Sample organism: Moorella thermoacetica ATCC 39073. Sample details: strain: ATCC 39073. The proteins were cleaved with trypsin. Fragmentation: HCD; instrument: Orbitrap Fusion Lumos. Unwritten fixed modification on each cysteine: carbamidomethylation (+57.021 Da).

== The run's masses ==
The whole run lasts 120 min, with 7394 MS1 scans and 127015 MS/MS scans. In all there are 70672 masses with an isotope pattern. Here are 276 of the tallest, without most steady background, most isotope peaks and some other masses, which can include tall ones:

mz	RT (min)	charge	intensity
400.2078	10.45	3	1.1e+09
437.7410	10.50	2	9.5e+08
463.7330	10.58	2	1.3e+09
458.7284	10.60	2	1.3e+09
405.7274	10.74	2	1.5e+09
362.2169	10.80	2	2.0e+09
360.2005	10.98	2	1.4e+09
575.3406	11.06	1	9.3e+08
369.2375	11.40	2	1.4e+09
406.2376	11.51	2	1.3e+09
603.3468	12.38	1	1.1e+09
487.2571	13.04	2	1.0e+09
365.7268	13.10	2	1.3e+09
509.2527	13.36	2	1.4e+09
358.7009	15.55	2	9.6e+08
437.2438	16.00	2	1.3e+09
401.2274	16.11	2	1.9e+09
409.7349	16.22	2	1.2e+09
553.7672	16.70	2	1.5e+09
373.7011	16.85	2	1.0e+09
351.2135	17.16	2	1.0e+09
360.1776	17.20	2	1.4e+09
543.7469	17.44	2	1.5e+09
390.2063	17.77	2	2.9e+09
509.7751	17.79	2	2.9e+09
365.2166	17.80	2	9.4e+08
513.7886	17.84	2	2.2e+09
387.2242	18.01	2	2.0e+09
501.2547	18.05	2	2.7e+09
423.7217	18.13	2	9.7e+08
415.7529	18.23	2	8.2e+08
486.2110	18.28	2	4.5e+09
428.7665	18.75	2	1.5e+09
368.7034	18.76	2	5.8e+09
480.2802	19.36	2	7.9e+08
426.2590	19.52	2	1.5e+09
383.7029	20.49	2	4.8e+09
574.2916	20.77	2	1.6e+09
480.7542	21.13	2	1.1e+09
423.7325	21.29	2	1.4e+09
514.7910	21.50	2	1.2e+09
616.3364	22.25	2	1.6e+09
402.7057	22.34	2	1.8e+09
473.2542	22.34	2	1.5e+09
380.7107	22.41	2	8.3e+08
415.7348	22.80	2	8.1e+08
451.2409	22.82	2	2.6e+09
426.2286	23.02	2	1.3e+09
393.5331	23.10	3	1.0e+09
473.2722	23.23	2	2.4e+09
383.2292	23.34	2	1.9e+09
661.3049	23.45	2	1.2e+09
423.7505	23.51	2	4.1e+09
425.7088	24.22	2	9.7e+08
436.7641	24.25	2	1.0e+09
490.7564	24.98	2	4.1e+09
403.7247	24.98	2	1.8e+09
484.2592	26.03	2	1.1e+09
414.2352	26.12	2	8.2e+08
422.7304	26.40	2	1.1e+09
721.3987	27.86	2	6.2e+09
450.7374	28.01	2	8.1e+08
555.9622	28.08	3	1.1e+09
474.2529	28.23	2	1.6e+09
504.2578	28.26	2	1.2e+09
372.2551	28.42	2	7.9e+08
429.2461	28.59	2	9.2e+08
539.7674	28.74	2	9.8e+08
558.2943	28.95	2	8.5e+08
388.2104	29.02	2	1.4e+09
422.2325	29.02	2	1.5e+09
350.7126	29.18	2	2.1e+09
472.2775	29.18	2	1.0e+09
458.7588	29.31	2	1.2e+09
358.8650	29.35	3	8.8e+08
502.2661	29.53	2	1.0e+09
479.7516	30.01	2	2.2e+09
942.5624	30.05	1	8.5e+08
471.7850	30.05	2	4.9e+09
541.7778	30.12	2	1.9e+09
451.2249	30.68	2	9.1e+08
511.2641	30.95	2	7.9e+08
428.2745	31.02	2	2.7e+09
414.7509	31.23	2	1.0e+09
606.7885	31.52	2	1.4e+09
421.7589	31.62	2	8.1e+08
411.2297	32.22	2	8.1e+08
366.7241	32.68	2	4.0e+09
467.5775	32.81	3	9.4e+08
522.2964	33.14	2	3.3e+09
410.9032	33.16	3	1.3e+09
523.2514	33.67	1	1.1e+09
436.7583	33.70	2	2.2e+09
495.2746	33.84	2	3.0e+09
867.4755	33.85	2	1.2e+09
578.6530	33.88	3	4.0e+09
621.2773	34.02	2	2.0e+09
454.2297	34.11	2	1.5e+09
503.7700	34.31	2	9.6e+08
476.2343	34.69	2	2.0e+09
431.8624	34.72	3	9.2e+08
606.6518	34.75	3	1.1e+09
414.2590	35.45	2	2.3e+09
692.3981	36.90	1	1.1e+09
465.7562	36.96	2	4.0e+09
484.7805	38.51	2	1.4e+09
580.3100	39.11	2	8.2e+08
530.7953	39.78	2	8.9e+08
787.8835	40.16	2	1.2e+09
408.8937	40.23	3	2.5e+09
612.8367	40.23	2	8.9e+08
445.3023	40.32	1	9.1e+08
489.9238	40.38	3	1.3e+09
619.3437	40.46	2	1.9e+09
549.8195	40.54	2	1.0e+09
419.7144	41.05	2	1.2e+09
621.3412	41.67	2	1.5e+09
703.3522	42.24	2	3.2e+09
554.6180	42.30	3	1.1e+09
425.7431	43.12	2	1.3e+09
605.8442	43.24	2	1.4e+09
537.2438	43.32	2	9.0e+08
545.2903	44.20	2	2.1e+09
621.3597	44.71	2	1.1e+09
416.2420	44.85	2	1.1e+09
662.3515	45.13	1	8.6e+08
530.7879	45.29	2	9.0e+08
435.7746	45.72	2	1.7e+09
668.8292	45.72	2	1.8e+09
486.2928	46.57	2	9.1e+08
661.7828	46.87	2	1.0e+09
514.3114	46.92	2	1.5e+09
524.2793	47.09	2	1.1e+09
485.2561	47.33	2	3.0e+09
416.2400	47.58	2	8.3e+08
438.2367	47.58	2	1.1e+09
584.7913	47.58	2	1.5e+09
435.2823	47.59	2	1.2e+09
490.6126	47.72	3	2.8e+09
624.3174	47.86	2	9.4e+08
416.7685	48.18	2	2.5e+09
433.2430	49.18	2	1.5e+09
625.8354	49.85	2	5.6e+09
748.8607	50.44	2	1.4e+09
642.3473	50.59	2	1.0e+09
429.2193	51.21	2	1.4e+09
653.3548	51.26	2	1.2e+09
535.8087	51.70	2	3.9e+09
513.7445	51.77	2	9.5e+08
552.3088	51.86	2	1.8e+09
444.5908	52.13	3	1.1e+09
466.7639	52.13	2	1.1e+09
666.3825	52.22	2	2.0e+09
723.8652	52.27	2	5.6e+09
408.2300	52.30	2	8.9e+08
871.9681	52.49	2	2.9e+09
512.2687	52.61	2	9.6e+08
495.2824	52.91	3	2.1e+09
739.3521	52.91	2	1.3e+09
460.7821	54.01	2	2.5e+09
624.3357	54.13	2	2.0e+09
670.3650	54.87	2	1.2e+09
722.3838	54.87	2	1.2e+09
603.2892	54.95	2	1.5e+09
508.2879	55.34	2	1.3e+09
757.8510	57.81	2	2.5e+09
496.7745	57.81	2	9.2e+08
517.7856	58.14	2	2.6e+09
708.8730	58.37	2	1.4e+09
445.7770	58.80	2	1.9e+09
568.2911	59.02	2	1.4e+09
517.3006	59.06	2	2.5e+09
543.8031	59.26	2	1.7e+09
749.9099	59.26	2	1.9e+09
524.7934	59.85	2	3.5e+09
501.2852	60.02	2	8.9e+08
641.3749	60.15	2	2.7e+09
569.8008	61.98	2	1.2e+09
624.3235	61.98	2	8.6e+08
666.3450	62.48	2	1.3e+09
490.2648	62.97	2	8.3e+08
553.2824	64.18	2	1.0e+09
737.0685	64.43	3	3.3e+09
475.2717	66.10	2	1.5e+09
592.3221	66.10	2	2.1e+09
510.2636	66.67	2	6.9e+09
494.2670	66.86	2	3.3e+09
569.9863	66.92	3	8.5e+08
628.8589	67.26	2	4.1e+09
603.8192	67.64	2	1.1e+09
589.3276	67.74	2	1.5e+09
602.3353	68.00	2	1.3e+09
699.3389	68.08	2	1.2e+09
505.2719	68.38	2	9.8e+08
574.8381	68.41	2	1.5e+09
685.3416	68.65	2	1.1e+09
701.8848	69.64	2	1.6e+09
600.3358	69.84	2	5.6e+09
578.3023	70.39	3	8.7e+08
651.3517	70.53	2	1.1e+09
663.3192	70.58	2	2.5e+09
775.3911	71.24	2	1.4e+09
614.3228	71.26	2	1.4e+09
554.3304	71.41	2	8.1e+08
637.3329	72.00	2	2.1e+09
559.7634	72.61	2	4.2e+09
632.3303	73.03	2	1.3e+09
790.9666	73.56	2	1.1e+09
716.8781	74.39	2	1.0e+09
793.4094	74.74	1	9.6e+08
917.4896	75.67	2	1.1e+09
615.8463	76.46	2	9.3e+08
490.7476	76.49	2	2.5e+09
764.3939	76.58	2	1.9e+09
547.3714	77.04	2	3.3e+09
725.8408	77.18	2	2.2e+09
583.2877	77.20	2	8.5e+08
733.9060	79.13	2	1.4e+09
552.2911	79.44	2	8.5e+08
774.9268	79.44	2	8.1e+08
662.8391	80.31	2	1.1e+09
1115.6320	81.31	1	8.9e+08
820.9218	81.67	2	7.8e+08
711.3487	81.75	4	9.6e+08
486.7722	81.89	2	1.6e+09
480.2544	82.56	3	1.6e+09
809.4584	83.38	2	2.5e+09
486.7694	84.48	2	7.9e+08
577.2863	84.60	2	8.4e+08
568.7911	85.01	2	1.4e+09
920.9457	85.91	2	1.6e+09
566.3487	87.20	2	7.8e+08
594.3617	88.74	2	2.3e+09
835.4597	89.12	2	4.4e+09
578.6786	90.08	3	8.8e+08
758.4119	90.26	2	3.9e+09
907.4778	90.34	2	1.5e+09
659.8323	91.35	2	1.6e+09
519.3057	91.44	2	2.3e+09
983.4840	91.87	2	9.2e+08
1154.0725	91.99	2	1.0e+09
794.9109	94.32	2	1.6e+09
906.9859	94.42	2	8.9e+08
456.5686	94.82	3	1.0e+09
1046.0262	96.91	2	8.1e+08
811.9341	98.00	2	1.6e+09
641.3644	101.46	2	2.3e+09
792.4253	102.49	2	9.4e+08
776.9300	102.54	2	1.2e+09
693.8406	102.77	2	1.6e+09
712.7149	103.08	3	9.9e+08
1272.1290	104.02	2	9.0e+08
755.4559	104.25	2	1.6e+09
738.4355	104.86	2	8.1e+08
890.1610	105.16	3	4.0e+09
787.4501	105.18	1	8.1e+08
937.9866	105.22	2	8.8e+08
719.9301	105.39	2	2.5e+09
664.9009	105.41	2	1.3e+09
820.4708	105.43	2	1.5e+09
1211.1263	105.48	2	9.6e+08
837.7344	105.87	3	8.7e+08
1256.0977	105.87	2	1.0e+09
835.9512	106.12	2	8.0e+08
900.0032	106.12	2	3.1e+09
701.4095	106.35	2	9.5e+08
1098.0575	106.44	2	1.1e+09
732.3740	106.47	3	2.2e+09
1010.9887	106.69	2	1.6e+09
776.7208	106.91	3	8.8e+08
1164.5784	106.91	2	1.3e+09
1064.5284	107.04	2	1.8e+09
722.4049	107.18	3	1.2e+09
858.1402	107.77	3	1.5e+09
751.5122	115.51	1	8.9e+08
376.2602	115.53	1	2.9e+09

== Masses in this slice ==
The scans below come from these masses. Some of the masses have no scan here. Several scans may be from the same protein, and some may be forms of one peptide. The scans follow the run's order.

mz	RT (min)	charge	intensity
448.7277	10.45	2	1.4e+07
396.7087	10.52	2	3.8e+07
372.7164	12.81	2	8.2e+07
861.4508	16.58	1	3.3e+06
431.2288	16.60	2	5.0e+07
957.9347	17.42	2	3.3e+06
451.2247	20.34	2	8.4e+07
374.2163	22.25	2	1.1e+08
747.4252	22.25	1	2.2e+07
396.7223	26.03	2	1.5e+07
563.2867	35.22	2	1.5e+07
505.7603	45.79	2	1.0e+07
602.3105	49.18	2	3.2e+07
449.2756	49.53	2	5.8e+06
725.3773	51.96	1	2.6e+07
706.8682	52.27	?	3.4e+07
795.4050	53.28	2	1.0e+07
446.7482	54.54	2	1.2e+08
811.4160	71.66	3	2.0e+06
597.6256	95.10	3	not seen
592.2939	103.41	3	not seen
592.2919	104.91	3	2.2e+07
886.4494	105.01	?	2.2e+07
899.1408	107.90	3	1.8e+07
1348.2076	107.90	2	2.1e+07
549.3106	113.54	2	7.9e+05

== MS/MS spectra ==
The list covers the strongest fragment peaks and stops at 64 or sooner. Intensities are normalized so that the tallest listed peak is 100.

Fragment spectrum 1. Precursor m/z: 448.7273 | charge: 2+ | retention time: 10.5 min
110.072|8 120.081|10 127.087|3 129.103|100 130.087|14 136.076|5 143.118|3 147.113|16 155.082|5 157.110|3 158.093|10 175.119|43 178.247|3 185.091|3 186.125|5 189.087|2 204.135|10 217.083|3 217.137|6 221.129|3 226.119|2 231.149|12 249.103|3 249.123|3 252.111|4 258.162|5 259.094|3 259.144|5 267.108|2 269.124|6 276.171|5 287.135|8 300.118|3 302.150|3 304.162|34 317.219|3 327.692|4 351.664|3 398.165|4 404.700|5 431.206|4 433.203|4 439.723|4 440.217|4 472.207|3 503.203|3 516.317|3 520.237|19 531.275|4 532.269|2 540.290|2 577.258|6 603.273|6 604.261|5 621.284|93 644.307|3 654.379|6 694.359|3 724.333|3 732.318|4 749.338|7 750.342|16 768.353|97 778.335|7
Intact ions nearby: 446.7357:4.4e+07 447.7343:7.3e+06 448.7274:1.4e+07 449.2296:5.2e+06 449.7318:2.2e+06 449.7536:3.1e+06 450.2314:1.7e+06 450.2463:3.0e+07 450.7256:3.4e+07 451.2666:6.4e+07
Candidate peptides:
* KFTSEER: 99%
From: PTS system D-fructose-specific IIB component (F1P-forming), Frc family / PTS system D-fructose-specific IIC component (F1P-forming), Frc family (Moth_0013, Q2RMI6)
Annotation: 768.353 = y6, 621.284 = y5, 175.119 = y1, 304.162 = y2, 520.237 = y4, 750.342 = y6-H2O, 158.093 = y1-NH3, 120.081 = immonium F, 287.135 = y2-NH3, 603.273 = y5-H2O, 258.162 = b2-H2O, 259.144 = b2-NH3, 276.171 = b2, 604.261 = y5-NH3, 440.217 = parent-NH3^2, 252.111 = y4-NH3^2, 433.203 = y3, 439.723 = parent-H2O^2, 157.110 = y1-H2O, 217.083 = int(SE), 249.123 = int(FT), 221.129 = int(FT-CO), 259.094 = int(EE), 189.087 = int(TS)

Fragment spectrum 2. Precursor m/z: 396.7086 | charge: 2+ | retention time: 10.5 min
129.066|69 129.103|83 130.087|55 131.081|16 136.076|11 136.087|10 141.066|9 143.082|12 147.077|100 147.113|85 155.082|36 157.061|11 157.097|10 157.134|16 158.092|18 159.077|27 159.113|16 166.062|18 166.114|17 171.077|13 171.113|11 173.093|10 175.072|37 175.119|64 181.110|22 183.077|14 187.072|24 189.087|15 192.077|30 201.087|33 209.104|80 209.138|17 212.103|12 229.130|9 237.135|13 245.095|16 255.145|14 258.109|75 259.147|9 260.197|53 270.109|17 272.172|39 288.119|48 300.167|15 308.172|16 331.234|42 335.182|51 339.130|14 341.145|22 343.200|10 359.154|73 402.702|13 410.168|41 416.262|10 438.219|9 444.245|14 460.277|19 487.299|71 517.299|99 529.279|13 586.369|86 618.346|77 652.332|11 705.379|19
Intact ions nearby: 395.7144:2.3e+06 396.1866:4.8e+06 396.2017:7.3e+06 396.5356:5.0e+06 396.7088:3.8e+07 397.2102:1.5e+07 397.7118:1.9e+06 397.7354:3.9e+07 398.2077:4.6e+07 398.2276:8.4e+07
Candidate peptides:
* SSTGEAIK: 99%
From: PTS system D-fructose-specific IIB component (F1P-forming), Frc family / PTS system D-fructose-specific IIC component (F1P-forming), Frc family (Moth_0013, Q2RMI6)
Annotation: 147.077 = a2, 517.299 = y5, 147.113 = y1, 129.103 = y1-H2O, 618.346 = y6, 258.109 = b3-H2O, 359.154 = int(TGEA), 130.087 = y1-NH3, 260.197 = y2, 288.119 = int(TGE), 331.234 = y3, 175.072 = b2, 460.277 = y4, 705.379 = y7, 270.109 = int(TGE-H2O), 157.061 = b2-H2O

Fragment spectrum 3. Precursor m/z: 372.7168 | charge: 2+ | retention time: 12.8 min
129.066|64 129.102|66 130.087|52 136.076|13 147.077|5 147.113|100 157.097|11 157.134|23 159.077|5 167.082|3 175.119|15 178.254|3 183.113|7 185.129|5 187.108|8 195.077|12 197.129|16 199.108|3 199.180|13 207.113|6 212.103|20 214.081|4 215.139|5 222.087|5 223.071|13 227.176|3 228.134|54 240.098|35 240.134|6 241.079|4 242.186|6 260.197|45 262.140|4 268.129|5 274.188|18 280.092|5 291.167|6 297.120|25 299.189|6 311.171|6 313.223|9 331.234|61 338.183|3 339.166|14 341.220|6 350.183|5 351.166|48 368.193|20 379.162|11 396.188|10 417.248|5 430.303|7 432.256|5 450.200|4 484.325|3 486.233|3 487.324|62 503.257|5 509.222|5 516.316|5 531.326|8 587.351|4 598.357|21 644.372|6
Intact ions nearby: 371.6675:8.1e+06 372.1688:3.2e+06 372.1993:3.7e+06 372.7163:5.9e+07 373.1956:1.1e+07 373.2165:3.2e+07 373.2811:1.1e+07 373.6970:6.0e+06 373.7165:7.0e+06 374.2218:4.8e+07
Candidate peptides:
* EQGVAIK: 99%
From: PTS system D-fructose-specific IIB component (F1P-forming), Frc family / PTS system D-fructose-specific IIC component (F1P-forming), Frc family (Moth_0013, Q2RMI6)
Annotation: 147.113 = y1, 129.102 = y1-H2O, 487.324 = y5, 331.234 = y3, 228.134 = int(GVA), 130.087 = y1-NH3, 260.197 = y2, 240.098 = b2-H2O, 297.120 = b3-H2O, 157.134 = int(AI-CO), 598.357 = y6-NH3, 157.097 = int(GV), 396.188 = b4-H2O, 313.223 = y3-H2O, 430.303 = y4, 341.220 = int(GVAI), 242.186 = y2-H2O, 185.129 = int(AI), 241.079 = b2-NH3

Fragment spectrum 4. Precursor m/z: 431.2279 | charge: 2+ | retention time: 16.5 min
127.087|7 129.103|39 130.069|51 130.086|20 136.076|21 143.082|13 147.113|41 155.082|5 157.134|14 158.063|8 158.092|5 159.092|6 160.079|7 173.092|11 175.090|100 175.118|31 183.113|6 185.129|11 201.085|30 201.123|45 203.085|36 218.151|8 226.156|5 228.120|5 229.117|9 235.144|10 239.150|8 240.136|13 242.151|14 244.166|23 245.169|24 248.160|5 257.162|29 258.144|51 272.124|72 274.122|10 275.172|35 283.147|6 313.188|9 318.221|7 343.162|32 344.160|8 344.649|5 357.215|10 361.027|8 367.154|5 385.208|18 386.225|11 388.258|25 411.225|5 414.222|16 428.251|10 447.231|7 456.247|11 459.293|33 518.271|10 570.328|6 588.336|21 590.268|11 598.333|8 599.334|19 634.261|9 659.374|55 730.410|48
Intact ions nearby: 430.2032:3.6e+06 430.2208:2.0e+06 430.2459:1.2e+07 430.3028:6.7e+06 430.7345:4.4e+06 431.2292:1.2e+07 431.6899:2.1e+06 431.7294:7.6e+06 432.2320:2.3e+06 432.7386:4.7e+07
Candidate peptides:
* MAAEALQK: 99%
From: PTS system D-fructose-specific IIB component (F1P-forming), Frc family / PTS system D-fructose-specific IIC component (F1P-forming), Frc family (Moth_0013, Q2RMI6)
Annotation: 175.090 = a2, 272.124 = int(AAE), 659.374 = y6, 258.144 = y2-NH3, 730.410 = y7, 147.113 = y1, 129.103 = y1-H2O, 203.085 = b2, 275.172 = y2, 459.293 = y4, 343.162 = int(AAEA), 257.162 = y2-H2O, 388.258 = y3, 588.336 = y5, 130.086 = y1-NH3, 385.208 = int(AEAL), 274.122 = b3, 313.188 = int(ALQ), 570.328 = y5-H2O

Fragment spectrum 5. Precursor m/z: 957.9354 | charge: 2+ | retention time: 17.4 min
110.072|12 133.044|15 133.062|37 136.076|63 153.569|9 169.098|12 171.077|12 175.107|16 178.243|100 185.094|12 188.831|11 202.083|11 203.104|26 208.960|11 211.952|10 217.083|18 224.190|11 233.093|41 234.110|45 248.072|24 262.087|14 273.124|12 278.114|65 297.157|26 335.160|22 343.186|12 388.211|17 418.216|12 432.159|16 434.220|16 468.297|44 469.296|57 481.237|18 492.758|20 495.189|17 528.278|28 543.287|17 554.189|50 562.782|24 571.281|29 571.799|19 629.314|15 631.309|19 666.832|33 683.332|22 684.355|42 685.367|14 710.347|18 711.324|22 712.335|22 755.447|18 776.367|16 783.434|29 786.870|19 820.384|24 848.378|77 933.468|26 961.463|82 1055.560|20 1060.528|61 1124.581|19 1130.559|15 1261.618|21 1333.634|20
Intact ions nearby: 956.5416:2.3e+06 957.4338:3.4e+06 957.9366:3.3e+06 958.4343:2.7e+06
Candidate peptides: none found

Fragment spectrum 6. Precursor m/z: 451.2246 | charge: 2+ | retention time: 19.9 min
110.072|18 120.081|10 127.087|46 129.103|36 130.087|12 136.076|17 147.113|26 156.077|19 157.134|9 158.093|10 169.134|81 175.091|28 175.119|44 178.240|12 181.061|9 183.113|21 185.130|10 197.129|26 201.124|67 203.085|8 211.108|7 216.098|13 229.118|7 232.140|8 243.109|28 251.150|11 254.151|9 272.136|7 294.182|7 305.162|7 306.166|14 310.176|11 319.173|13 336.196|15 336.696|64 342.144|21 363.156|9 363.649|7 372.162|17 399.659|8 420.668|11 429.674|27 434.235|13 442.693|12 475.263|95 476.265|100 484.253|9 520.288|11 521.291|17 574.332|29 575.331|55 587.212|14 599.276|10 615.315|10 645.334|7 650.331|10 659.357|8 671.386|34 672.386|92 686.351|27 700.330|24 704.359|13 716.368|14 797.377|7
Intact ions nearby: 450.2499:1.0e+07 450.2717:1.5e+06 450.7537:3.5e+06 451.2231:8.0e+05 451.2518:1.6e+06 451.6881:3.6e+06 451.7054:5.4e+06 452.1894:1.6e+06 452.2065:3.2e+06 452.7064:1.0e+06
Candidate peptides:
* SQATGFYK: 90%
From: PTS system D-fructose-specific IIB component (F1P-forming), Frc family / PTS system D-fructose-specific IIC component (F1P-forming), Frc family (Moth_0013, Q2RMI6)
Annotation: 129.103 = y1-H2O, 686.351 = y6, 147.113 = y1, 136.076 = immonium Y, 216.098 = b2, 130.087 = y1-NH3, 310.176 = y2, 615.315 = y5, 120.081 = immonium F, 797.377 = y7-NH3

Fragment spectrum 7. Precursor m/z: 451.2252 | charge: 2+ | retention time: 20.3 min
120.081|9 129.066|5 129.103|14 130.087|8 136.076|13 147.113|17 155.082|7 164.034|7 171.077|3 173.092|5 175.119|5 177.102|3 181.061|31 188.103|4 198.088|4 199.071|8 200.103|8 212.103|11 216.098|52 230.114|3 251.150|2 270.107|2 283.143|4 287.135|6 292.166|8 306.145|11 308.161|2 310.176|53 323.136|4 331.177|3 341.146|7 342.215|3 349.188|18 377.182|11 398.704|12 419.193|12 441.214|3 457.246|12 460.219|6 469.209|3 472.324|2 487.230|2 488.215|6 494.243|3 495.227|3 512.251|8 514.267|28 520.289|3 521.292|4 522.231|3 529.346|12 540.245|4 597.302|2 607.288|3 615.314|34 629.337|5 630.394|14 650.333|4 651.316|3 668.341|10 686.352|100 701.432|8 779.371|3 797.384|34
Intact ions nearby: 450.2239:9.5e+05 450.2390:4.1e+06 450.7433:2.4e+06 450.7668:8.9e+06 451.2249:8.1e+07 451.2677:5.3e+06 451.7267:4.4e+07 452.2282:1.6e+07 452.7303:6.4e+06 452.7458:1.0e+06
The same precursor as scan 6 and at about the same time. The peaks in common include that scan's b2, y1, y2, y5 and y6.
Candidate peptides:
* SQATGFYK: 99%
From: PTS system D-fructose-specific IIB component (F1P-forming), Frc family / PTS system D-fructose-specific IIC component (F1P-forming), Frc family (Moth_0013, Q2RMI6)
Annotation: 686.352 = y6, 310.176 = y2, 216.098 = b2, 615.314 = y5, 797.384 = y7-NH3, 514.267 = y4, 147.113 = y1, 129.103 = y1-H2O, 136.076 = immonium Y, 457.246 = y3, 398.704 = y7-H2O^2, 377.182 = int(ATGF), 306.145 = int(TGF), 212.103 = int(ATG-H2O), 668.341 = y6-H2O, 120.081 = immonium F, 199.071 = b2-NH3, 130.087 = y1-NH3, 292.166 = y2-H2O, 155.082 = int(AT-H2O), 287.135 = b3, 173.092 = int(AT), 198.088 = b2-H2O, 188.103 = a2, 230.114 = int(ATG), 469.209 = int(TGFY), 308.161 = y5^2, 597.302 = y5-H2O, 270.107 = b3-NH3
Probably co-isolated: AGAATGAIIR (2+), giving 129.066 = b2, 175.119 = y1, 200.103 = b3, 472.324 = y4, 529.346 = y5, 630.394 = y6, 701.432 = y7

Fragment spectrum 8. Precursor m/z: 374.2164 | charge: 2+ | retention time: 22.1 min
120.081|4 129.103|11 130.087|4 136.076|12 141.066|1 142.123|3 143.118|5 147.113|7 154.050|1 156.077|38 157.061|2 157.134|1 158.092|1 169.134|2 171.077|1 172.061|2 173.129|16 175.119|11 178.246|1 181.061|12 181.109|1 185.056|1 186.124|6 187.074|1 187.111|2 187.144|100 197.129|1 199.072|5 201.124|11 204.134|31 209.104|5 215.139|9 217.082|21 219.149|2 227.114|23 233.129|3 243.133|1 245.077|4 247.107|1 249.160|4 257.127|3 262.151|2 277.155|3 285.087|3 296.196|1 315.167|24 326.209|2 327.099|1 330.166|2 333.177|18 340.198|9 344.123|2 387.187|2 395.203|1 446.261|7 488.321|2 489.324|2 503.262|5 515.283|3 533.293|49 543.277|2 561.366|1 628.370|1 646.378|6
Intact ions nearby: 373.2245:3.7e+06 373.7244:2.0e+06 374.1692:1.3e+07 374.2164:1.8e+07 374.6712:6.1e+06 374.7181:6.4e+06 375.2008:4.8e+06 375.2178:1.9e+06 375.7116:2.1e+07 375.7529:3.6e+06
Candidate peptides:
* TLSLEGK: 98%
From: PTS system D-fructose-specific IIB component (F1P-forming), Frc family / PTS system D-fructose-specific IIC component (F1P-forming), Frc family (Moth_0013, Q2RMI6)
Annotation: 187.144 = a2, 533.293 = y5, 204.134 = y2, 315.167 = y3-H2O, 333.177 = y3, 173.129 = int(LS-CO), 201.124 = int(LS), 129.103 = y1-H2O, 215.139 = b2, 147.113 = y1, 446.261 = y4, 186.124 = y2-H2O, 646.378 = y6, 130.087 = y1-NH3, 515.283 = y5-H2O, 330.166 = int(SLE), 387.187 = int(SLEG), 628.370 = y6-H2O, 197.129 = b2-H2O, 243.133 = int(LE), 187.074 = int(EG)

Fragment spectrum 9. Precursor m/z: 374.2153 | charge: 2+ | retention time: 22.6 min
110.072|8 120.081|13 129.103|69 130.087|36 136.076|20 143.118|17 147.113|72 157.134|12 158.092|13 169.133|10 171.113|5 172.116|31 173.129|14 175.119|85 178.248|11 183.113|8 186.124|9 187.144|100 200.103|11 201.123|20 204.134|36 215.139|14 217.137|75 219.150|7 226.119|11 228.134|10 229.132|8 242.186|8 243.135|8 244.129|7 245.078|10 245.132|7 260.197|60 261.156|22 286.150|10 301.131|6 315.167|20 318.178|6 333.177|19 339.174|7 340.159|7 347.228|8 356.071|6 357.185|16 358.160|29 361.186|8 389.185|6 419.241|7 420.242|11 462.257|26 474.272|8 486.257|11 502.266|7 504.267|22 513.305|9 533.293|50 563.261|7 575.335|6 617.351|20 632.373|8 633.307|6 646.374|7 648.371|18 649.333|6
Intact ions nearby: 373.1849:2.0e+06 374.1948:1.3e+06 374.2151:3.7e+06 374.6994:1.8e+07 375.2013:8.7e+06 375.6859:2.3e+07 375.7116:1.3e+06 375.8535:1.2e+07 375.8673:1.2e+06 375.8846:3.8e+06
Same precursor as scan 8. Shared peaks include that scan's b2, y1, y2, y3, y5 and y6.
Candidate peptides:
* TLSLEGK: 85%
From: PTS system D-fructose-specific IIB component (F1P-forming), Frc family / PTS system D-fructose-specific IIC component (F1P-forming), Frc family (Moth_0013, Q2RMI6)
Annotation: 187.144 = a2, 147.113 = y1, 129.103 = y1-H2O, 533.293 = y5, 130.087 = y1-NH3, 204.134 = y2, 315.167 = y3-H2O, 333.177 = y3, 215.139 = b2, 186.124 = y2-H2O, 646.374 = y6

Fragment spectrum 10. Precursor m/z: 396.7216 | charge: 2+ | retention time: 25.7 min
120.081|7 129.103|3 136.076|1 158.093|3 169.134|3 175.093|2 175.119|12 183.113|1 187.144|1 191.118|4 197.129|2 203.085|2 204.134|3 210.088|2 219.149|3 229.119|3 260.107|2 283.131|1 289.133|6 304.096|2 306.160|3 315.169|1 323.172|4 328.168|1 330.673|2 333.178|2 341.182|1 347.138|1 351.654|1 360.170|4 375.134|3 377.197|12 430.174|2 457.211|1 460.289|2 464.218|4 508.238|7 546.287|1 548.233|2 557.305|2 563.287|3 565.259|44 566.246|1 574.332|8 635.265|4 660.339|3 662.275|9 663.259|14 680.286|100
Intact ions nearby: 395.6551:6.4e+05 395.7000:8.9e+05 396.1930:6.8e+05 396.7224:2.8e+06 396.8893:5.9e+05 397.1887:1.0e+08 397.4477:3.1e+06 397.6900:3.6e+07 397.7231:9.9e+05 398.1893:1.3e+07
Candidate peptides:
* AFNATLR: 65%
From: PTS system D-fructose-specific IIB component (F1P-forming), Frc family / PTS system D-fructose-specific IIC component (F1P-forming), Frc family (Moth_0013, Q2RMI6), if the peptide is right
Annotation: 175.119 = y1, 574.332 = y5, 120.081 = immonium F, 191.118 = a2, 158.093 = y1-NH3, 460.289 = y4, 557.305 = y5-NH3

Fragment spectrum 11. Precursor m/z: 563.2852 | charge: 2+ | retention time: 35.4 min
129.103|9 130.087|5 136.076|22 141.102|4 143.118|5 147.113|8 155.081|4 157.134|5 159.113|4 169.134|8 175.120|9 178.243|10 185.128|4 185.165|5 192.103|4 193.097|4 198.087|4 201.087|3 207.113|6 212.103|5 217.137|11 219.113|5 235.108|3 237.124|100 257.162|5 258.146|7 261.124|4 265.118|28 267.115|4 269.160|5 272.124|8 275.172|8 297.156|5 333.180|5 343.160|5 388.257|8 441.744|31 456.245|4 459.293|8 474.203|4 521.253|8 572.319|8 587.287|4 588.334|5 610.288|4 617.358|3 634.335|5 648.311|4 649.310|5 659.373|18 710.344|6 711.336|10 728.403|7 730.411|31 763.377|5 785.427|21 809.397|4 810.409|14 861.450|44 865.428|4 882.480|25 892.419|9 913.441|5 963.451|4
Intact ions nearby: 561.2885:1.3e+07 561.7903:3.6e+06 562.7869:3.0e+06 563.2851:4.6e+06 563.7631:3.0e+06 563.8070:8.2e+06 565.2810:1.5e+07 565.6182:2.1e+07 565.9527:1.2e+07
Relative to scan 4, this peptide measures about 264.11 Da heavier. The peaks in common include that scan's y1, y2, y3, y4, y5, y6 and y7.
Candidate peptides:
* TYMAAEALQK: 99%
From: PTS system D-fructose-specific IIB component (F1P-forming), Frc family / PTS system D-fructose-specific IIC component (F1P-forming), Frc family (Moth_0013, Q2RMI6)
Annotation: 237.124 = a2, 861.450 = y8, 730.411 = y7, 265.118 = b2, 136.076 = immonium Y, 659.373 = y6, 129.103 = y1-H2O, 459.293 = y4, 272.124 = int(AAE), 275.172 = y2, 147.113 = y1, 388.257 = y3, 258.146 = y2-NH3, 588.334 = y5, 343.160 = int(AAEA), 157.134 = int(AL-CO), 130.087 = y1-NH3, 257.162 = y2-H2O, 185.128 = int(AL), 201.087 = int(AE)

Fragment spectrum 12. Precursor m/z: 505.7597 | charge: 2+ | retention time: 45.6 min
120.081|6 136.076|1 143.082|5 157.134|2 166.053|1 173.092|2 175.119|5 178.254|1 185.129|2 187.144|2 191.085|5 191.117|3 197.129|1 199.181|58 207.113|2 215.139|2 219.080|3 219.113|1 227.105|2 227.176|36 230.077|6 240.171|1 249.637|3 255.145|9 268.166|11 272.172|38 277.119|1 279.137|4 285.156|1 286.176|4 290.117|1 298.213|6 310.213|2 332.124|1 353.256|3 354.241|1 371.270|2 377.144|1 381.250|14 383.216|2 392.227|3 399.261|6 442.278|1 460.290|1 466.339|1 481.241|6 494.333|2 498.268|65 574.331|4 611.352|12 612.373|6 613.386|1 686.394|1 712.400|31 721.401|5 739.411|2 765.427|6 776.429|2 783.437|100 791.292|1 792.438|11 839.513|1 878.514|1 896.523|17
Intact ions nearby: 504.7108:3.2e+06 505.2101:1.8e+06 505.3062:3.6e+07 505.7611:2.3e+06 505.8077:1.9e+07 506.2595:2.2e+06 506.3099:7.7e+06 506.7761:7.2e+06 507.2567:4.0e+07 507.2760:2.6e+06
Candidate peptides:
* SMAFNATLR: 70%
From: PTS system D-fructose-specific IIB component (F1P-forming), Frc family / PTS system D-fructose-specific IIC component (F1P-forming), Frc family (Moth_0013, Q2RMI6), if the peptide is right
Annotation: 792.438 = y7, 120.081 = immonium F, 721.401 = y6, 191.085 = a2, 175.119 = y1, 574.331 = y5, 219.080 = b2, 290.117 = b3, 460.290 = y4, 442.278 = y4-H2O

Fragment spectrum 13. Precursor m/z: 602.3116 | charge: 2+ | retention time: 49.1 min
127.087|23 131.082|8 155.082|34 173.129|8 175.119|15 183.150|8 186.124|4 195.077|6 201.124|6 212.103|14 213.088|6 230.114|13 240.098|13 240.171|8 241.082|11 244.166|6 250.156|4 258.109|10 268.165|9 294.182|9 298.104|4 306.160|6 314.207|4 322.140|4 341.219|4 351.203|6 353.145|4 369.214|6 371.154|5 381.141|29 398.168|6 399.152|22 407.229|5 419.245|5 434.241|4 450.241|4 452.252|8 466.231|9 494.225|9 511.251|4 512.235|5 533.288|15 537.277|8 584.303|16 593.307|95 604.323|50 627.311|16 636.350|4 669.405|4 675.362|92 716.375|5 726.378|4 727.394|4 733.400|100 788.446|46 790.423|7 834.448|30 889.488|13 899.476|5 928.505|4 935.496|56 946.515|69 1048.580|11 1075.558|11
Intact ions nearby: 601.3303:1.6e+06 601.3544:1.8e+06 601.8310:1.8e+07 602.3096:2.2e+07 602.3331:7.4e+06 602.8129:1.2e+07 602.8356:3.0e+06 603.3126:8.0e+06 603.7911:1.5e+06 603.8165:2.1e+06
Candidate peptides:
* QEGTLAANLMR: 99%
From: PTS system D-fructose-specific IIB component (F1P-forming), Frc family / PTS system D-fructose-specific IIC component (F1P-forming), Frc family (Moth_0013, Q2RMI6)
Annotation: 593.307 = parent-H2O^2, 675.362 = y6, 946.515 = y9, 604.323 = y5, 788.446 = y7, 399.152 = b4-NH3, 533.288 = y4, 175.119 = y1, 889.488 = y8, 240.098 = b2-H2O, 230.114 = a2, 241.082 = b2-NH3, 1075.558 = y10, 258.109 = b2, 306.160 = y2, 398.168 = b4-H2O, 419.245 = y3, 512.235 = b5-NH3, 298.104 = b3-NH3, 928.505 = y9-H2O, 511.251 = b5-H2O
Probably co-isolated: GPITTPVGTGFR (2+), giving 155.082 = b2, 268.165 = b3, 369.214 = b4, 537.277 = y5, 636.350 = y6, 733.400 = y7, 834.448 = y8, 935.496 = y9, 1048.580 = y10

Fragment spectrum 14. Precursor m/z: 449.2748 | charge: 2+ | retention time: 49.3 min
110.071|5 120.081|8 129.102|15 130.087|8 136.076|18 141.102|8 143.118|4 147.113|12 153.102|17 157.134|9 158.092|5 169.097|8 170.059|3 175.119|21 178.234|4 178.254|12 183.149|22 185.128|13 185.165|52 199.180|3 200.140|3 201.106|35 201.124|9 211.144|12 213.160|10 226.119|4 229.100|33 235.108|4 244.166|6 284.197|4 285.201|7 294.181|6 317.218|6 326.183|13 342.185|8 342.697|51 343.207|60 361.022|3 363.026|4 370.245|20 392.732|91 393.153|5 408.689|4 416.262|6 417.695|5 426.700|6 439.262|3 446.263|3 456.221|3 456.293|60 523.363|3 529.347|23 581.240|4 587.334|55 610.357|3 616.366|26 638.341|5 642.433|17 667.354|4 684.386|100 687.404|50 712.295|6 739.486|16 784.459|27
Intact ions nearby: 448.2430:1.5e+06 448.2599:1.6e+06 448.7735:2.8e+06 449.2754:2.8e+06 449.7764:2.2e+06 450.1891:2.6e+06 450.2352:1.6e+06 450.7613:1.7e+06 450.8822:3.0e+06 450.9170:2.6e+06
Candidate peptides:
* LPAGLEGLK: 98%
From: PTS system D-fructose-specific IIB component (F1P-forming), Frc family / PTS system D-fructose-specific IIC component (F1P-forming), Frc family (Moth_0013, Q2RMI6)
Annotation: 392.732 = y8^2, 687.404 = y7, 784.459 = y8, 616.366 = y6, 183.149 = a2, 129.102 = y1-H2O, 147.113 = y1, 211.144 = b2, 130.087 = y1-NH3, 317.218 = y3, 226.119 = int(PAG), 446.263 = y4
Probably co-isolated: VIPMLPAR (2+), giving 175.119 = y1, 213.160 = b2, 343.207 = y3, 456.293 = y4, 587.334 = y5, 684.386 = y6

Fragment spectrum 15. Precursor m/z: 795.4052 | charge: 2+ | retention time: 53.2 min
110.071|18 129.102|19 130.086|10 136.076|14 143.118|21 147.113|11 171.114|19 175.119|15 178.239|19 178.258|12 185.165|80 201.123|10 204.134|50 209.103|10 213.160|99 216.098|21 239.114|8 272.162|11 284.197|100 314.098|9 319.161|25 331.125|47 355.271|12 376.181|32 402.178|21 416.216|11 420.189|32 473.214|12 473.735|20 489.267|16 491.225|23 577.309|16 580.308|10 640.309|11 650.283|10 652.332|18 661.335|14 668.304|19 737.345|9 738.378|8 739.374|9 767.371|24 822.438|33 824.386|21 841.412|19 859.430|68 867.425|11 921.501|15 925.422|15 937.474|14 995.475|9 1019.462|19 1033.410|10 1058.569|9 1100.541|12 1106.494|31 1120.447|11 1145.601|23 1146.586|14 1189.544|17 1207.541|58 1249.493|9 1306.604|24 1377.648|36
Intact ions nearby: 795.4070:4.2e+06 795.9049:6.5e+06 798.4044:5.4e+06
Candidate peptides:
* IVAVTSCPTGIAHTY: 99%
From: PTS system D-fructose-specific IIB component (F1P-forming), Frc family / PTS system D-fructose-specific IIC component (F1P-forming), Frc family (Moth_0013, Q2RMI6)
Annotation: 284.197 = b3, 213.160 = b2, 185.165 = a2, 859.430 = y8, 1207.541 = y11, 1377.648 = y13, 420.189 = y3, 1106.494 = y10, 1306.604 = y12, 491.225 = y4, 143.118 = int(VA-CO), 402.178 = y3-H2O, 1019.462 = y9, 171.114 = int(VA), 110.071 = immonium H, 577.309 = int(PTGIAH), 136.076 = immonium Y, 661.335 = y6, 473.214 = y4-H2O, 272.162 = int(AVT), 209.103 = int(AH), 201.123 = int(VT), 239.114 = int(HT)

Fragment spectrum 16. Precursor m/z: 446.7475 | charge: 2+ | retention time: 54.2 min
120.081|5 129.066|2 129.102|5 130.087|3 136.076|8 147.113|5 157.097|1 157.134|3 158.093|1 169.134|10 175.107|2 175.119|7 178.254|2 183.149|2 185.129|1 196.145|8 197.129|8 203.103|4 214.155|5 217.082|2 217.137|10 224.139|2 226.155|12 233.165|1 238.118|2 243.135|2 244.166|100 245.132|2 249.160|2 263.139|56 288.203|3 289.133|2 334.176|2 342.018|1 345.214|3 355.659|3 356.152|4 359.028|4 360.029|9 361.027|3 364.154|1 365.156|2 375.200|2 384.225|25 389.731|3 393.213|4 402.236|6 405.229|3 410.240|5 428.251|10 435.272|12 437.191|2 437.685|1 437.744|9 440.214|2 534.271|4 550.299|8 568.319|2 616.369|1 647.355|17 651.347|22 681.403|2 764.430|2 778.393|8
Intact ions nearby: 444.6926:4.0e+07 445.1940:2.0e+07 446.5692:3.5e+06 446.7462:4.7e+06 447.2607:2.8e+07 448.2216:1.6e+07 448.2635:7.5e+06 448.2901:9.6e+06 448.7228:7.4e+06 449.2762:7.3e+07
Candidate peptides:
* QITDFIR: 99%
From: PTS system D-fructose-specific IIB component (F1P-forming), Frc family / PTS system D-fructose-specific IIC component (F1P-forming), Frc family (Moth_0013, Q2RMI6)
Annotation: 651.347 = y5, 435.272 = y3, 437.744 = parent-H2O^2, 550.299 = y4, 175.119 = y1, 120.081 = immonium F, 214.155 = a2, 288.203 = y2, 224.139 = b2-H2O, 440.214 = b4-H2O, 764.430 = y6, 158.093 = y1-NH3
Probably co-isolated: IMLEVMR (2+), giving 245.132 = b2, 405.229 = y3, 534.271 = y4, 647.355 = y5, 778.393 = y6

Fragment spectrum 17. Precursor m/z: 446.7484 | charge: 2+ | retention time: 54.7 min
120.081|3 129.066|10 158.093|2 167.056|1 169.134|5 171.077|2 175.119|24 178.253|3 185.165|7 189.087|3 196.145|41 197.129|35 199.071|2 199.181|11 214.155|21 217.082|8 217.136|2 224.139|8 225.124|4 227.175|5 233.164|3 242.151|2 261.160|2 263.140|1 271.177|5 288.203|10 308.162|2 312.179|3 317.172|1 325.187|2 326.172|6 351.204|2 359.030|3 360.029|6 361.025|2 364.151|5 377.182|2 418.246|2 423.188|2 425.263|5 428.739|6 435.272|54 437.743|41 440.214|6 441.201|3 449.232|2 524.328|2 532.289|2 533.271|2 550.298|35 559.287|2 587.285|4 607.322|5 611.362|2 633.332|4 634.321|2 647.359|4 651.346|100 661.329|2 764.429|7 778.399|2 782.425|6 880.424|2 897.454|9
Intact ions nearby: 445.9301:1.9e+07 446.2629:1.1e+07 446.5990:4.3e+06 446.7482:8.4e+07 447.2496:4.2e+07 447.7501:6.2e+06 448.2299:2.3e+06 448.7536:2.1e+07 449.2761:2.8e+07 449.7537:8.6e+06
The same precursor as scan 16 and at about the same time. Recurring here: scan 16's y1, y2, y3, y4, y5 and y6.
Candidate peptides:
* QITDFIR: 99%
From: PTS system D-fructose-specific IIB component (F1P-forming), Frc family / PTS system D-fructose-specific IIC component (F1P-forming), Frc family (Moth_0013, Q2RMI6)
Annotation: 651.346 = y5, 435.272 = y3, 437.743 = parent-H2O^2, 550.298 = y4, 175.119 = y1, 214.155 = a2, 288.203 = y2, 224.139 = b2-H2O, 217.082 = int(TD), 764.429 = y6, 440.214 = b4-H2O, 364.151 = int(TDF), 271.177 = y2-NH3, 587.285 = b5-H2O, 225.124 = b2-NH3, 633.332 = y5-H2O, 189.087 = int(TD-CO), 233.164 = int(FI-CO), 120.081 = immonium F, 441.201 = b4-NH3, 418.246 = y3-NH3, 634.321 = y5-NH3, 242.151 = b2, 532.289 = y4-H2O, 261.160 = int(FI), 158.093 = y1-NH3, 533.271 = y4-NH3, 325.187 = b3-H2O, 199.071 = int(TD-H2O), 317.172 = y5-H2O^2
Probably co-isolated: LLLVDGNSVIHR (3+), giving 227.175 = b2, 312.179 = y2, 425.263 = y3, 524.328 = y4, 611.362 = y5, 782.425 = y7, 897.454 = y8

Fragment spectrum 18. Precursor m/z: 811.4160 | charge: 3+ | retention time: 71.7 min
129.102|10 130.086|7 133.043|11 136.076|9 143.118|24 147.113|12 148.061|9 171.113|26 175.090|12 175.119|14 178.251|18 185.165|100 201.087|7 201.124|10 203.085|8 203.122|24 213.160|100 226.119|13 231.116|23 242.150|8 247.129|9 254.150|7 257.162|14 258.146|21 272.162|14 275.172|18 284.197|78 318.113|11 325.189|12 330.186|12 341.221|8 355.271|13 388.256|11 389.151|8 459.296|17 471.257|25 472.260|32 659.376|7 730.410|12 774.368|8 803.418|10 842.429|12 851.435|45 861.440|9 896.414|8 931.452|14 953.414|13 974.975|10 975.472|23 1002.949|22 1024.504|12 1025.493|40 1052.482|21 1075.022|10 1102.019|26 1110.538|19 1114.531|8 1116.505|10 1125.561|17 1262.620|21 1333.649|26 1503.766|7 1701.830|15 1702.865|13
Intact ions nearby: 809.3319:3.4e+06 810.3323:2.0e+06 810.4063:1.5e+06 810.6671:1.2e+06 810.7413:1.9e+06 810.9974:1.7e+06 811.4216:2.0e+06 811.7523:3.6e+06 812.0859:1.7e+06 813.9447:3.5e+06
Against scan 15, this peptide measures about 842.43 Da heavier. Recurring here: scan 15's b2 and b3. Shifted by that mass: that scan's y3 to 1262.620 (y11 here), y4 to 1333.649 (y12 here), y6 to 1503.766 (y14 here).
Candidate peptides:
* IVAVTSCPTGIAHTYMAAEALQK: 99%
From: PTS system D-fructose-specific IIB component (F1P-forming), Frc family / PTS system D-fructose-specific IIC component (F1P-forming), Frc family (Moth_0013, Q2RMI6)
Annotation: 185.165 = a2, 213.160 = b2, 284.197 = b3, 851.435 = y16^2, 1025.493 = y19^2, 171.113 = int(VA), 1102.019 = y21-NH3^2, 1333.649 = y12, 143.118 = int(VA-CO), 1262.620 = y11, 258.146 = y2-NH3, 1110.538 = y21^2, 275.172 = y2, 1125.561 = y10, 459.296 = y4, 257.162 = y2-H2O, 272.162 = int(AVT), 931.452 = y17^2, 330.186 = y6^2, 147.113 = y1, 730.410 = y7, 175.090 = int(MA-CO), 1024.504 = y9, 842.429 = y16-H2O^2, 388.256 = y3, 133.043 = immonium C(cam), 129.102 = y1-H2O, 201.124 = int(VT), 1075.022 = y20^2, 974.975 = y18^2, 136.076 = immonium Y, 861.440 = y8, 242.150 = int(LQ), 203.085 = int(MA), 659.376 = y6, 130.086 = y1-NH3, 201.087 = int(AE), 254.150 = int(AVT-H2O), 1503.766 = y14

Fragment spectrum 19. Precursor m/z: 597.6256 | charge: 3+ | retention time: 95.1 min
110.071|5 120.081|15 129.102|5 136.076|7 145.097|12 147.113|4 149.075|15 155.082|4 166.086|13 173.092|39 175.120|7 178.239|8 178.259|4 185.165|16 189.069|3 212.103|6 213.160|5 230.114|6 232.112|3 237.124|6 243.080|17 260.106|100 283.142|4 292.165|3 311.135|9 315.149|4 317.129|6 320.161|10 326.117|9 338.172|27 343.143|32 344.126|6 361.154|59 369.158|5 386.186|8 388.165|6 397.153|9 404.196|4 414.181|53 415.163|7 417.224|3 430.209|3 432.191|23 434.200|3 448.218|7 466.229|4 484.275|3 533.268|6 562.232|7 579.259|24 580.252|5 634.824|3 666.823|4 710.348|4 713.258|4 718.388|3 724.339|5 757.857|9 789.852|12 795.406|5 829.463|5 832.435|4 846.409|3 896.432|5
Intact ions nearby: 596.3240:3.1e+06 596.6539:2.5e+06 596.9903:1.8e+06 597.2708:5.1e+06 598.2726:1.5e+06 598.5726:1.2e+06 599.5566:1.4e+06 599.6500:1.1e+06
Candidate peptides:
* VIMDGLEHWLTSM[Oxidation]SR: 90%
From: PTS system D-fructose-specific IIB component (F1P-forming), Frc family / PTS system D-fructose-specific IIC component (F1P-forming), Frc family (Moth_0013, Q2RMI6)
Annotation: 579.259 = y5-H2O, 185.165 = a2, 789.852 = y13^2, 757.857 = y13-CH4SO^2, 448.218 = b8^2, 175.120 = y1, 533.268 = y5-CH4SO, 110.071 = immonium H, 213.160 = b2, 724.339 = y12^2, 896.432 = y7, 666.823 = y11^2, 710.348 = y6, 832.435 = y7-CH4SO, 846.409 = y14^2, 634.824 = y11-CH4SO^2

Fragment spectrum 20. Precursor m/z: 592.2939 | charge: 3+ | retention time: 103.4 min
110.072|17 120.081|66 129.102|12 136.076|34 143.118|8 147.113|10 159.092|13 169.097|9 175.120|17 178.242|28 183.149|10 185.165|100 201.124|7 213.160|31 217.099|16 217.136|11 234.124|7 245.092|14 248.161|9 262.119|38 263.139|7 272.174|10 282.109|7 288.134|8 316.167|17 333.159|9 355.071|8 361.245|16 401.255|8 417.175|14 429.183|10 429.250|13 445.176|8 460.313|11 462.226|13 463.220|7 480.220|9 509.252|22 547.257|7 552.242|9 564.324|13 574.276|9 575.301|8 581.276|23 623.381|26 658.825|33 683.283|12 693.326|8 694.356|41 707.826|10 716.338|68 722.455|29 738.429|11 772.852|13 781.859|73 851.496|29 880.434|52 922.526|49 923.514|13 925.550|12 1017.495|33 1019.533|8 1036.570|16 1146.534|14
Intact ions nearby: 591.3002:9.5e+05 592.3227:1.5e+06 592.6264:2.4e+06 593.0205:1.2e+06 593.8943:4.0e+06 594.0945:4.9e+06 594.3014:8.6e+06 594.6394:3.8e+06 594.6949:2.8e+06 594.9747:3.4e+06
Compared with scan 19, this peptide measures about 16.00 Da lighter. Shared peaks include scan 19's b2 and y1. Shifted by that mass, divided by the ion's charge: scan 19's y6 to 694.356, y7 to 880.434, y11^2 to 658.825, y12^2 to 716.338, y13^2 to 781.859.
Candidate peptides:
* VIMDGLEHWLTSMSR: 99%
From: PTS system D-fructose-specific IIB component (F1P-forming), Frc family / PTS system D-fructose-specific IIC component (F1P-forming), Frc family (Moth_0013, Q2RMI6)
Annotation: 185.165 = a2, 781.859 = y13^2, 716.338 = y12^2, 880.434 = y7, 694.356 = y6, 1017.495 = y8, 658.825 = y11^2, 213.160 = b2, 581.276 = y5, 509.252 = y8^2, 110.072 = immonium H, 175.120 = y1, 1146.534 = y9, 772.852 = y13-H2O^2, 159.092 = immonium W, 707.826 = y12-NH3^2, 480.220 = y4
Probably co-isolated: FNAEVYVLTK (2+), giving 147.113 = y1, 248.161 = y2, 262.119 = b2, 333.159 = b3, 361.245 = y3, 460.313 = y4, 623.381 = y5, 922.526 = y8, 1036.570 = y9

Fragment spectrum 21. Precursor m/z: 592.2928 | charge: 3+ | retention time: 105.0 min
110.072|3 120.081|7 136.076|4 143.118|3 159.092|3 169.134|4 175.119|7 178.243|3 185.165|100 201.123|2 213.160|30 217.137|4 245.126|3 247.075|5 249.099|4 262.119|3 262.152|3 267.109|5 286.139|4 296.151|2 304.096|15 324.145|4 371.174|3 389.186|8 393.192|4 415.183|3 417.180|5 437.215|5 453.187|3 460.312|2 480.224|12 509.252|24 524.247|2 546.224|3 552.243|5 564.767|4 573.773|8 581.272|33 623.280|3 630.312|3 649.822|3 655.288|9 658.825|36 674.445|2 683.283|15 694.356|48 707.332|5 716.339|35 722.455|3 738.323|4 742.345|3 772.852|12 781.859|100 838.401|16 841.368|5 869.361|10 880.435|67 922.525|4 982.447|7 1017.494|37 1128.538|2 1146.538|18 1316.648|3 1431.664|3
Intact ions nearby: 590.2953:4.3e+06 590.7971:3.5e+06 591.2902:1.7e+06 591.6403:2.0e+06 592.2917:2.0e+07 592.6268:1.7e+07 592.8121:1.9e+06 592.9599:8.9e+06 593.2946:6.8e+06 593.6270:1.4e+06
The same precursor as scan 20, but 2 min later. The peaks in common include scan 20's y6, y7, y8, y8^2, y9, y11^2, y12^2 and y13^2.
Candidate peptides:
* VIMDGLEHWLTSMSR: 99%
From: PTS system D-fructose-specific IIB component (F1P-forming), Frc family / PTS system D-fructose-specific IIC component (F1P-forming), Frc family (Moth_0013, Q2RMI6)
Annotation: 185.165 = a2, 781.859 = y13^2, 880.435 = y7, 694.356 = y6, 1017.494 = y8, 658.825 = y11^2, 716.339 = y12^2, 581.272 = y5, 213.160 = b2, 509.252 = y8^2, 1146.538 = y9, 838.401 = y14^2, 304.096 = int(MDG), 480.224 = y4, 772.852 = y13-H2O^2, 573.773 = y9^2, 175.119 = y1, 267.109 = int(EH), 247.075 = int(MD), 417.180 = int(IMDG), 437.215 = int(GLEH), 707.332 = y12-H2O^2, 564.767 = y9-H2O^2, 324.145 = int(HW), 393.192 = y3, 249.099 = int(EH-H2O), 286.139 = int(DGL), 262.152 = y2, 630.312 = y10^2, 245.126 = y2-NH3, 649.822 = y11-H2O^2, 1431.664 = y12, 415.183 = int(DGLE), 110.072 = immonium H, 159.092 = immonium W, 1316.648 = y11, 453.187 = int(EHW), 296.151 = int(HW-CO)

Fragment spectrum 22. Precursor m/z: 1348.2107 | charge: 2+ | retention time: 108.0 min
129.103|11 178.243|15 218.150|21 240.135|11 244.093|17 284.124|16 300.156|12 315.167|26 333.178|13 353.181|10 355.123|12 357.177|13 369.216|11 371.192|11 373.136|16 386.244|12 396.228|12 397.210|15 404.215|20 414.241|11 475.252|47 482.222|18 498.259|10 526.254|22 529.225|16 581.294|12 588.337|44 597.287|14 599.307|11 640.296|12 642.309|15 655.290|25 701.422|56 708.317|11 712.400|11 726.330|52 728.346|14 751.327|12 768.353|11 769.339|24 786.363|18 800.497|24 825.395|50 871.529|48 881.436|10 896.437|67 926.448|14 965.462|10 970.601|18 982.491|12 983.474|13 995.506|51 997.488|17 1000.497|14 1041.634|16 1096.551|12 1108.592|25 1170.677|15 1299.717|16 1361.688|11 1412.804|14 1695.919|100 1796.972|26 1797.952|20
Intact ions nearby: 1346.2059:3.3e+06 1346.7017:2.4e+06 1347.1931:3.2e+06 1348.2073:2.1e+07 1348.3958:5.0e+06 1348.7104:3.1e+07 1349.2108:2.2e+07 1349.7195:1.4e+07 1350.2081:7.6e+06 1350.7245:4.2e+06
Candidate peptides:
* GSIGVENELTPADIEEAVAVIIAADAK: 99%
From: PTS system D-fructose-specific IIB component (F1P-forming), Frc family / PTS system D-fructose-specific IIC component (F1P-forming), Frc family (Moth_0013, Q2RMI6)
Annotation: 1695.919 = y17, 701.422 = y7, 871.529 = y9, 475.252 = y5, 588.337 = y6, 1796.972 = y18, 315.167 = b4, 769.339 = b8-NH3, 800.497 = y8, 526.254 = int(PADIE), 218.150 = y2, 404.215 = y4, 970.601 = y10, 786.363 = b8, 244.093 = int(EN), 1041.634 = y11, 1299.717 = y13, 373.136 = int(ENE), 284.124 = int(PAD), 1170.677 = y12, 397.210 = int(PADI), 1412.804 = y14, 1000.497 = b10, 333.178 = y3, 357.177 = int(NEL), 983.474 = b10-NH3, 640.296 = b7-NH3, 300.156 = int(ADI), 396.228 = b5-H2O, 386.244 = a5, 355.123 = int(ENE-H2O), 982.491 = b10-H2O, 129.103 = y1-H2O, 371.192 = int(EAVA), 240.135 = b3-H2O, 414.241 = b5, 768.353 = b8-H2O, 881.436 = b9-H2O

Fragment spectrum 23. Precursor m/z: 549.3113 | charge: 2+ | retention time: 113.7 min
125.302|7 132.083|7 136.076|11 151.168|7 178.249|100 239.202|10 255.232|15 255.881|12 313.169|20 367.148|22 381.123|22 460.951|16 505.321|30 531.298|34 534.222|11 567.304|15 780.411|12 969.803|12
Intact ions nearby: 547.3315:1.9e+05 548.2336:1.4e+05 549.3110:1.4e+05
Candidate peptides: no peptide assigned

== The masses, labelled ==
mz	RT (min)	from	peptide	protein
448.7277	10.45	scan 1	KFTSEER	PTS system D-fructose-specific IIB component (F1P-forming), Frc family / PTS system D-fructose-specific IIC component (F1P-forming), Frc family (Q2RMI6)
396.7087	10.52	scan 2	SSTGEAIK	PTS system D-fructose-specific IIB component (F1P-forming), Frc family / PTS system D-fructose-specific IIC component (F1P-forming), Frc family (Q2RMI6)
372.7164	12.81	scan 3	EQGVAIK	PTS system D-fructose-specific IIB component (F1P-forming), Frc family / PTS system D-fructose-specific IIC component (F1P-forming), Frc family (Q2RMI6)
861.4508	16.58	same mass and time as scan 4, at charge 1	MAAEALQK	PTS system D-fructose-specific IIB component (F1P-forming), Frc family / PTS system D-fructose-specific IIC component (F1P-forming), Frc family (Q2RMI6)
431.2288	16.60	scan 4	MAAEALQK	PTS system D-fructose-specific IIB component (F1P-forming), Frc family / PTS system D-fructose-specific IIC component (F1P-forming), Frc family (Q2RMI6)
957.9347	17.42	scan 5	unlabelled	-
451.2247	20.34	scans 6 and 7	SQATGFYK	PTS system D-fructose-specific IIB component (F1P-forming), Frc family / PTS system D-fructose-specific IIC component (F1P-forming), Frc family (Q2RMI6)
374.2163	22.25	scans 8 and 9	TLSLEGK	PTS system D-fructose-specific IIB component (F1P-forming), Frc family / PTS system D-fructose-specific IIC component (F1P-forming), Frc family (Q2RMI6)
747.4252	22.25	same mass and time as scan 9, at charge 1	TLSLEGK	PTS system D-fructose-specific IIB component (F1P-forming), Frc family / PTS system D-fructose-specific IIC component (F1P-forming), Frc family (Q2RMI6)
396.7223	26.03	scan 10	AFNATLR (uncertain)	PTS system D-fructose-specific IIB component (F1P-forming), Frc family / PTS system D-fructose-specific IIC component (F1P-forming), Frc family (Q2RMI6), if the peptide is right
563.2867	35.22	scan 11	TYMAAEALQK	PTS system D-fructose-specific IIB component (F1P-forming), Frc family / PTS system D-fructose-specific IIC component (F1P-forming), Frc family (Q2RMI6)
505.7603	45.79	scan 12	SMAFNATLR (uncertain)	PTS system D-fructose-specific IIB component (F1P-forming), Frc family / PTS system D-fructose-specific IIC component (F1P-forming), Frc family (Q2RMI6), if the peptide is right
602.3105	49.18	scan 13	QEGTLAANLMR	PTS system D-fructose-specific IIB component (F1P-forming), Frc family / PTS system D-fructose-specific IIC component (F1P-forming), Frc family (Q2RMI6)
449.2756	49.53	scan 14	LPAGLEGLK	PTS system D-fructose-specific IIB component (F1P-forming), Frc family / PTS system D-fructose-specific IIC component (F1P-forming), Frc family (Q2RMI6)
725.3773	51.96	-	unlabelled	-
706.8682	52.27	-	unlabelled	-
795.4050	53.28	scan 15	IVAVTSCPTGIAHTY	PTS system D-fructose-specific IIB component (F1P-forming), Frc family / PTS system D-fructose-specific IIC component (F1P-forming), Frc family (Q2RMI6)
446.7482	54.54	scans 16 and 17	QITDFIR	PTS system D-fructose-specific IIB component (F1P-forming), Frc family / PTS system D-fructose-specific IIC component (F1P-forming), Frc family (Q2RMI6)
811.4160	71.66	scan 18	IVAVTSCPTGIAHTYMAAEALQK	PTS system D-fructose-specific IIB component (F1P-forming), Frc family / PTS system D-fructose-specific IIC component (F1P-forming), Frc family (Q2RMI6)
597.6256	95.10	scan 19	VIMDGLEHWLTSM[Oxidation]SR	PTS system D-fructose-specific IIB component (F1P-forming), Frc family / PTS system D-fructose-specific IIC component (F1P-forming), Frc family (Q2RMI6)
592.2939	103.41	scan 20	VIMDGLEHWLTSMSR	PTS system D-fructose-specific IIB component (F1P-forming), Frc family / PTS system D-fructose-specific IIC component (F1P-forming), Frc family (Q2RMI6)
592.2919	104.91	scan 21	VIMDGLEHWLTSMSR	PTS system D-fructose-specific IIB component (F1P-forming), Frc family / PTS system D-fructose-specific IIC component (F1P-forming), Frc family (Q2RMI6)
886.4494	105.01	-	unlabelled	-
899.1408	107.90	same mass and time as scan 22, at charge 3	GSIGVENELTPADIEEAVAVIIAADAK	PTS system D-fructose-specific IIB component (F1P-forming), Frc family / PTS system D-fructose-specific IIC component (F1P-forming), Frc family (Q2RMI6)
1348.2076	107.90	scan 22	GSIGVENELTPADIEEAVAVIIAADAK	PTS system D-fructose-specific IIB component (F1P-forming), Frc family / PTS system D-fructose-specific IIC component (F1P-forming), Frc family (Q2RMI6)
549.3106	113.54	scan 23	unlabelled	-

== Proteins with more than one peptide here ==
- Scans 1, 2, 3, 4, 6, 7, 8, 9, 11, 13, 14, 15, 16, 17, 18, 19, 20, 21 and 22: 14 peptides of PTS system D-fructose-specific IIB component (F1P-forming), Frc family / PTS system D-fructose-specific IIC component (F1P-forming), Frc family (Moth_0013, Q2RMI6). These scans cover residues 4-26, 30-36, 41-67, 81-88, 97-103, 108-114, 125-132, 165-175, 243-251, 278-292 and 358-364 of its 462 residues. Scans 10 and 12 may belong here too.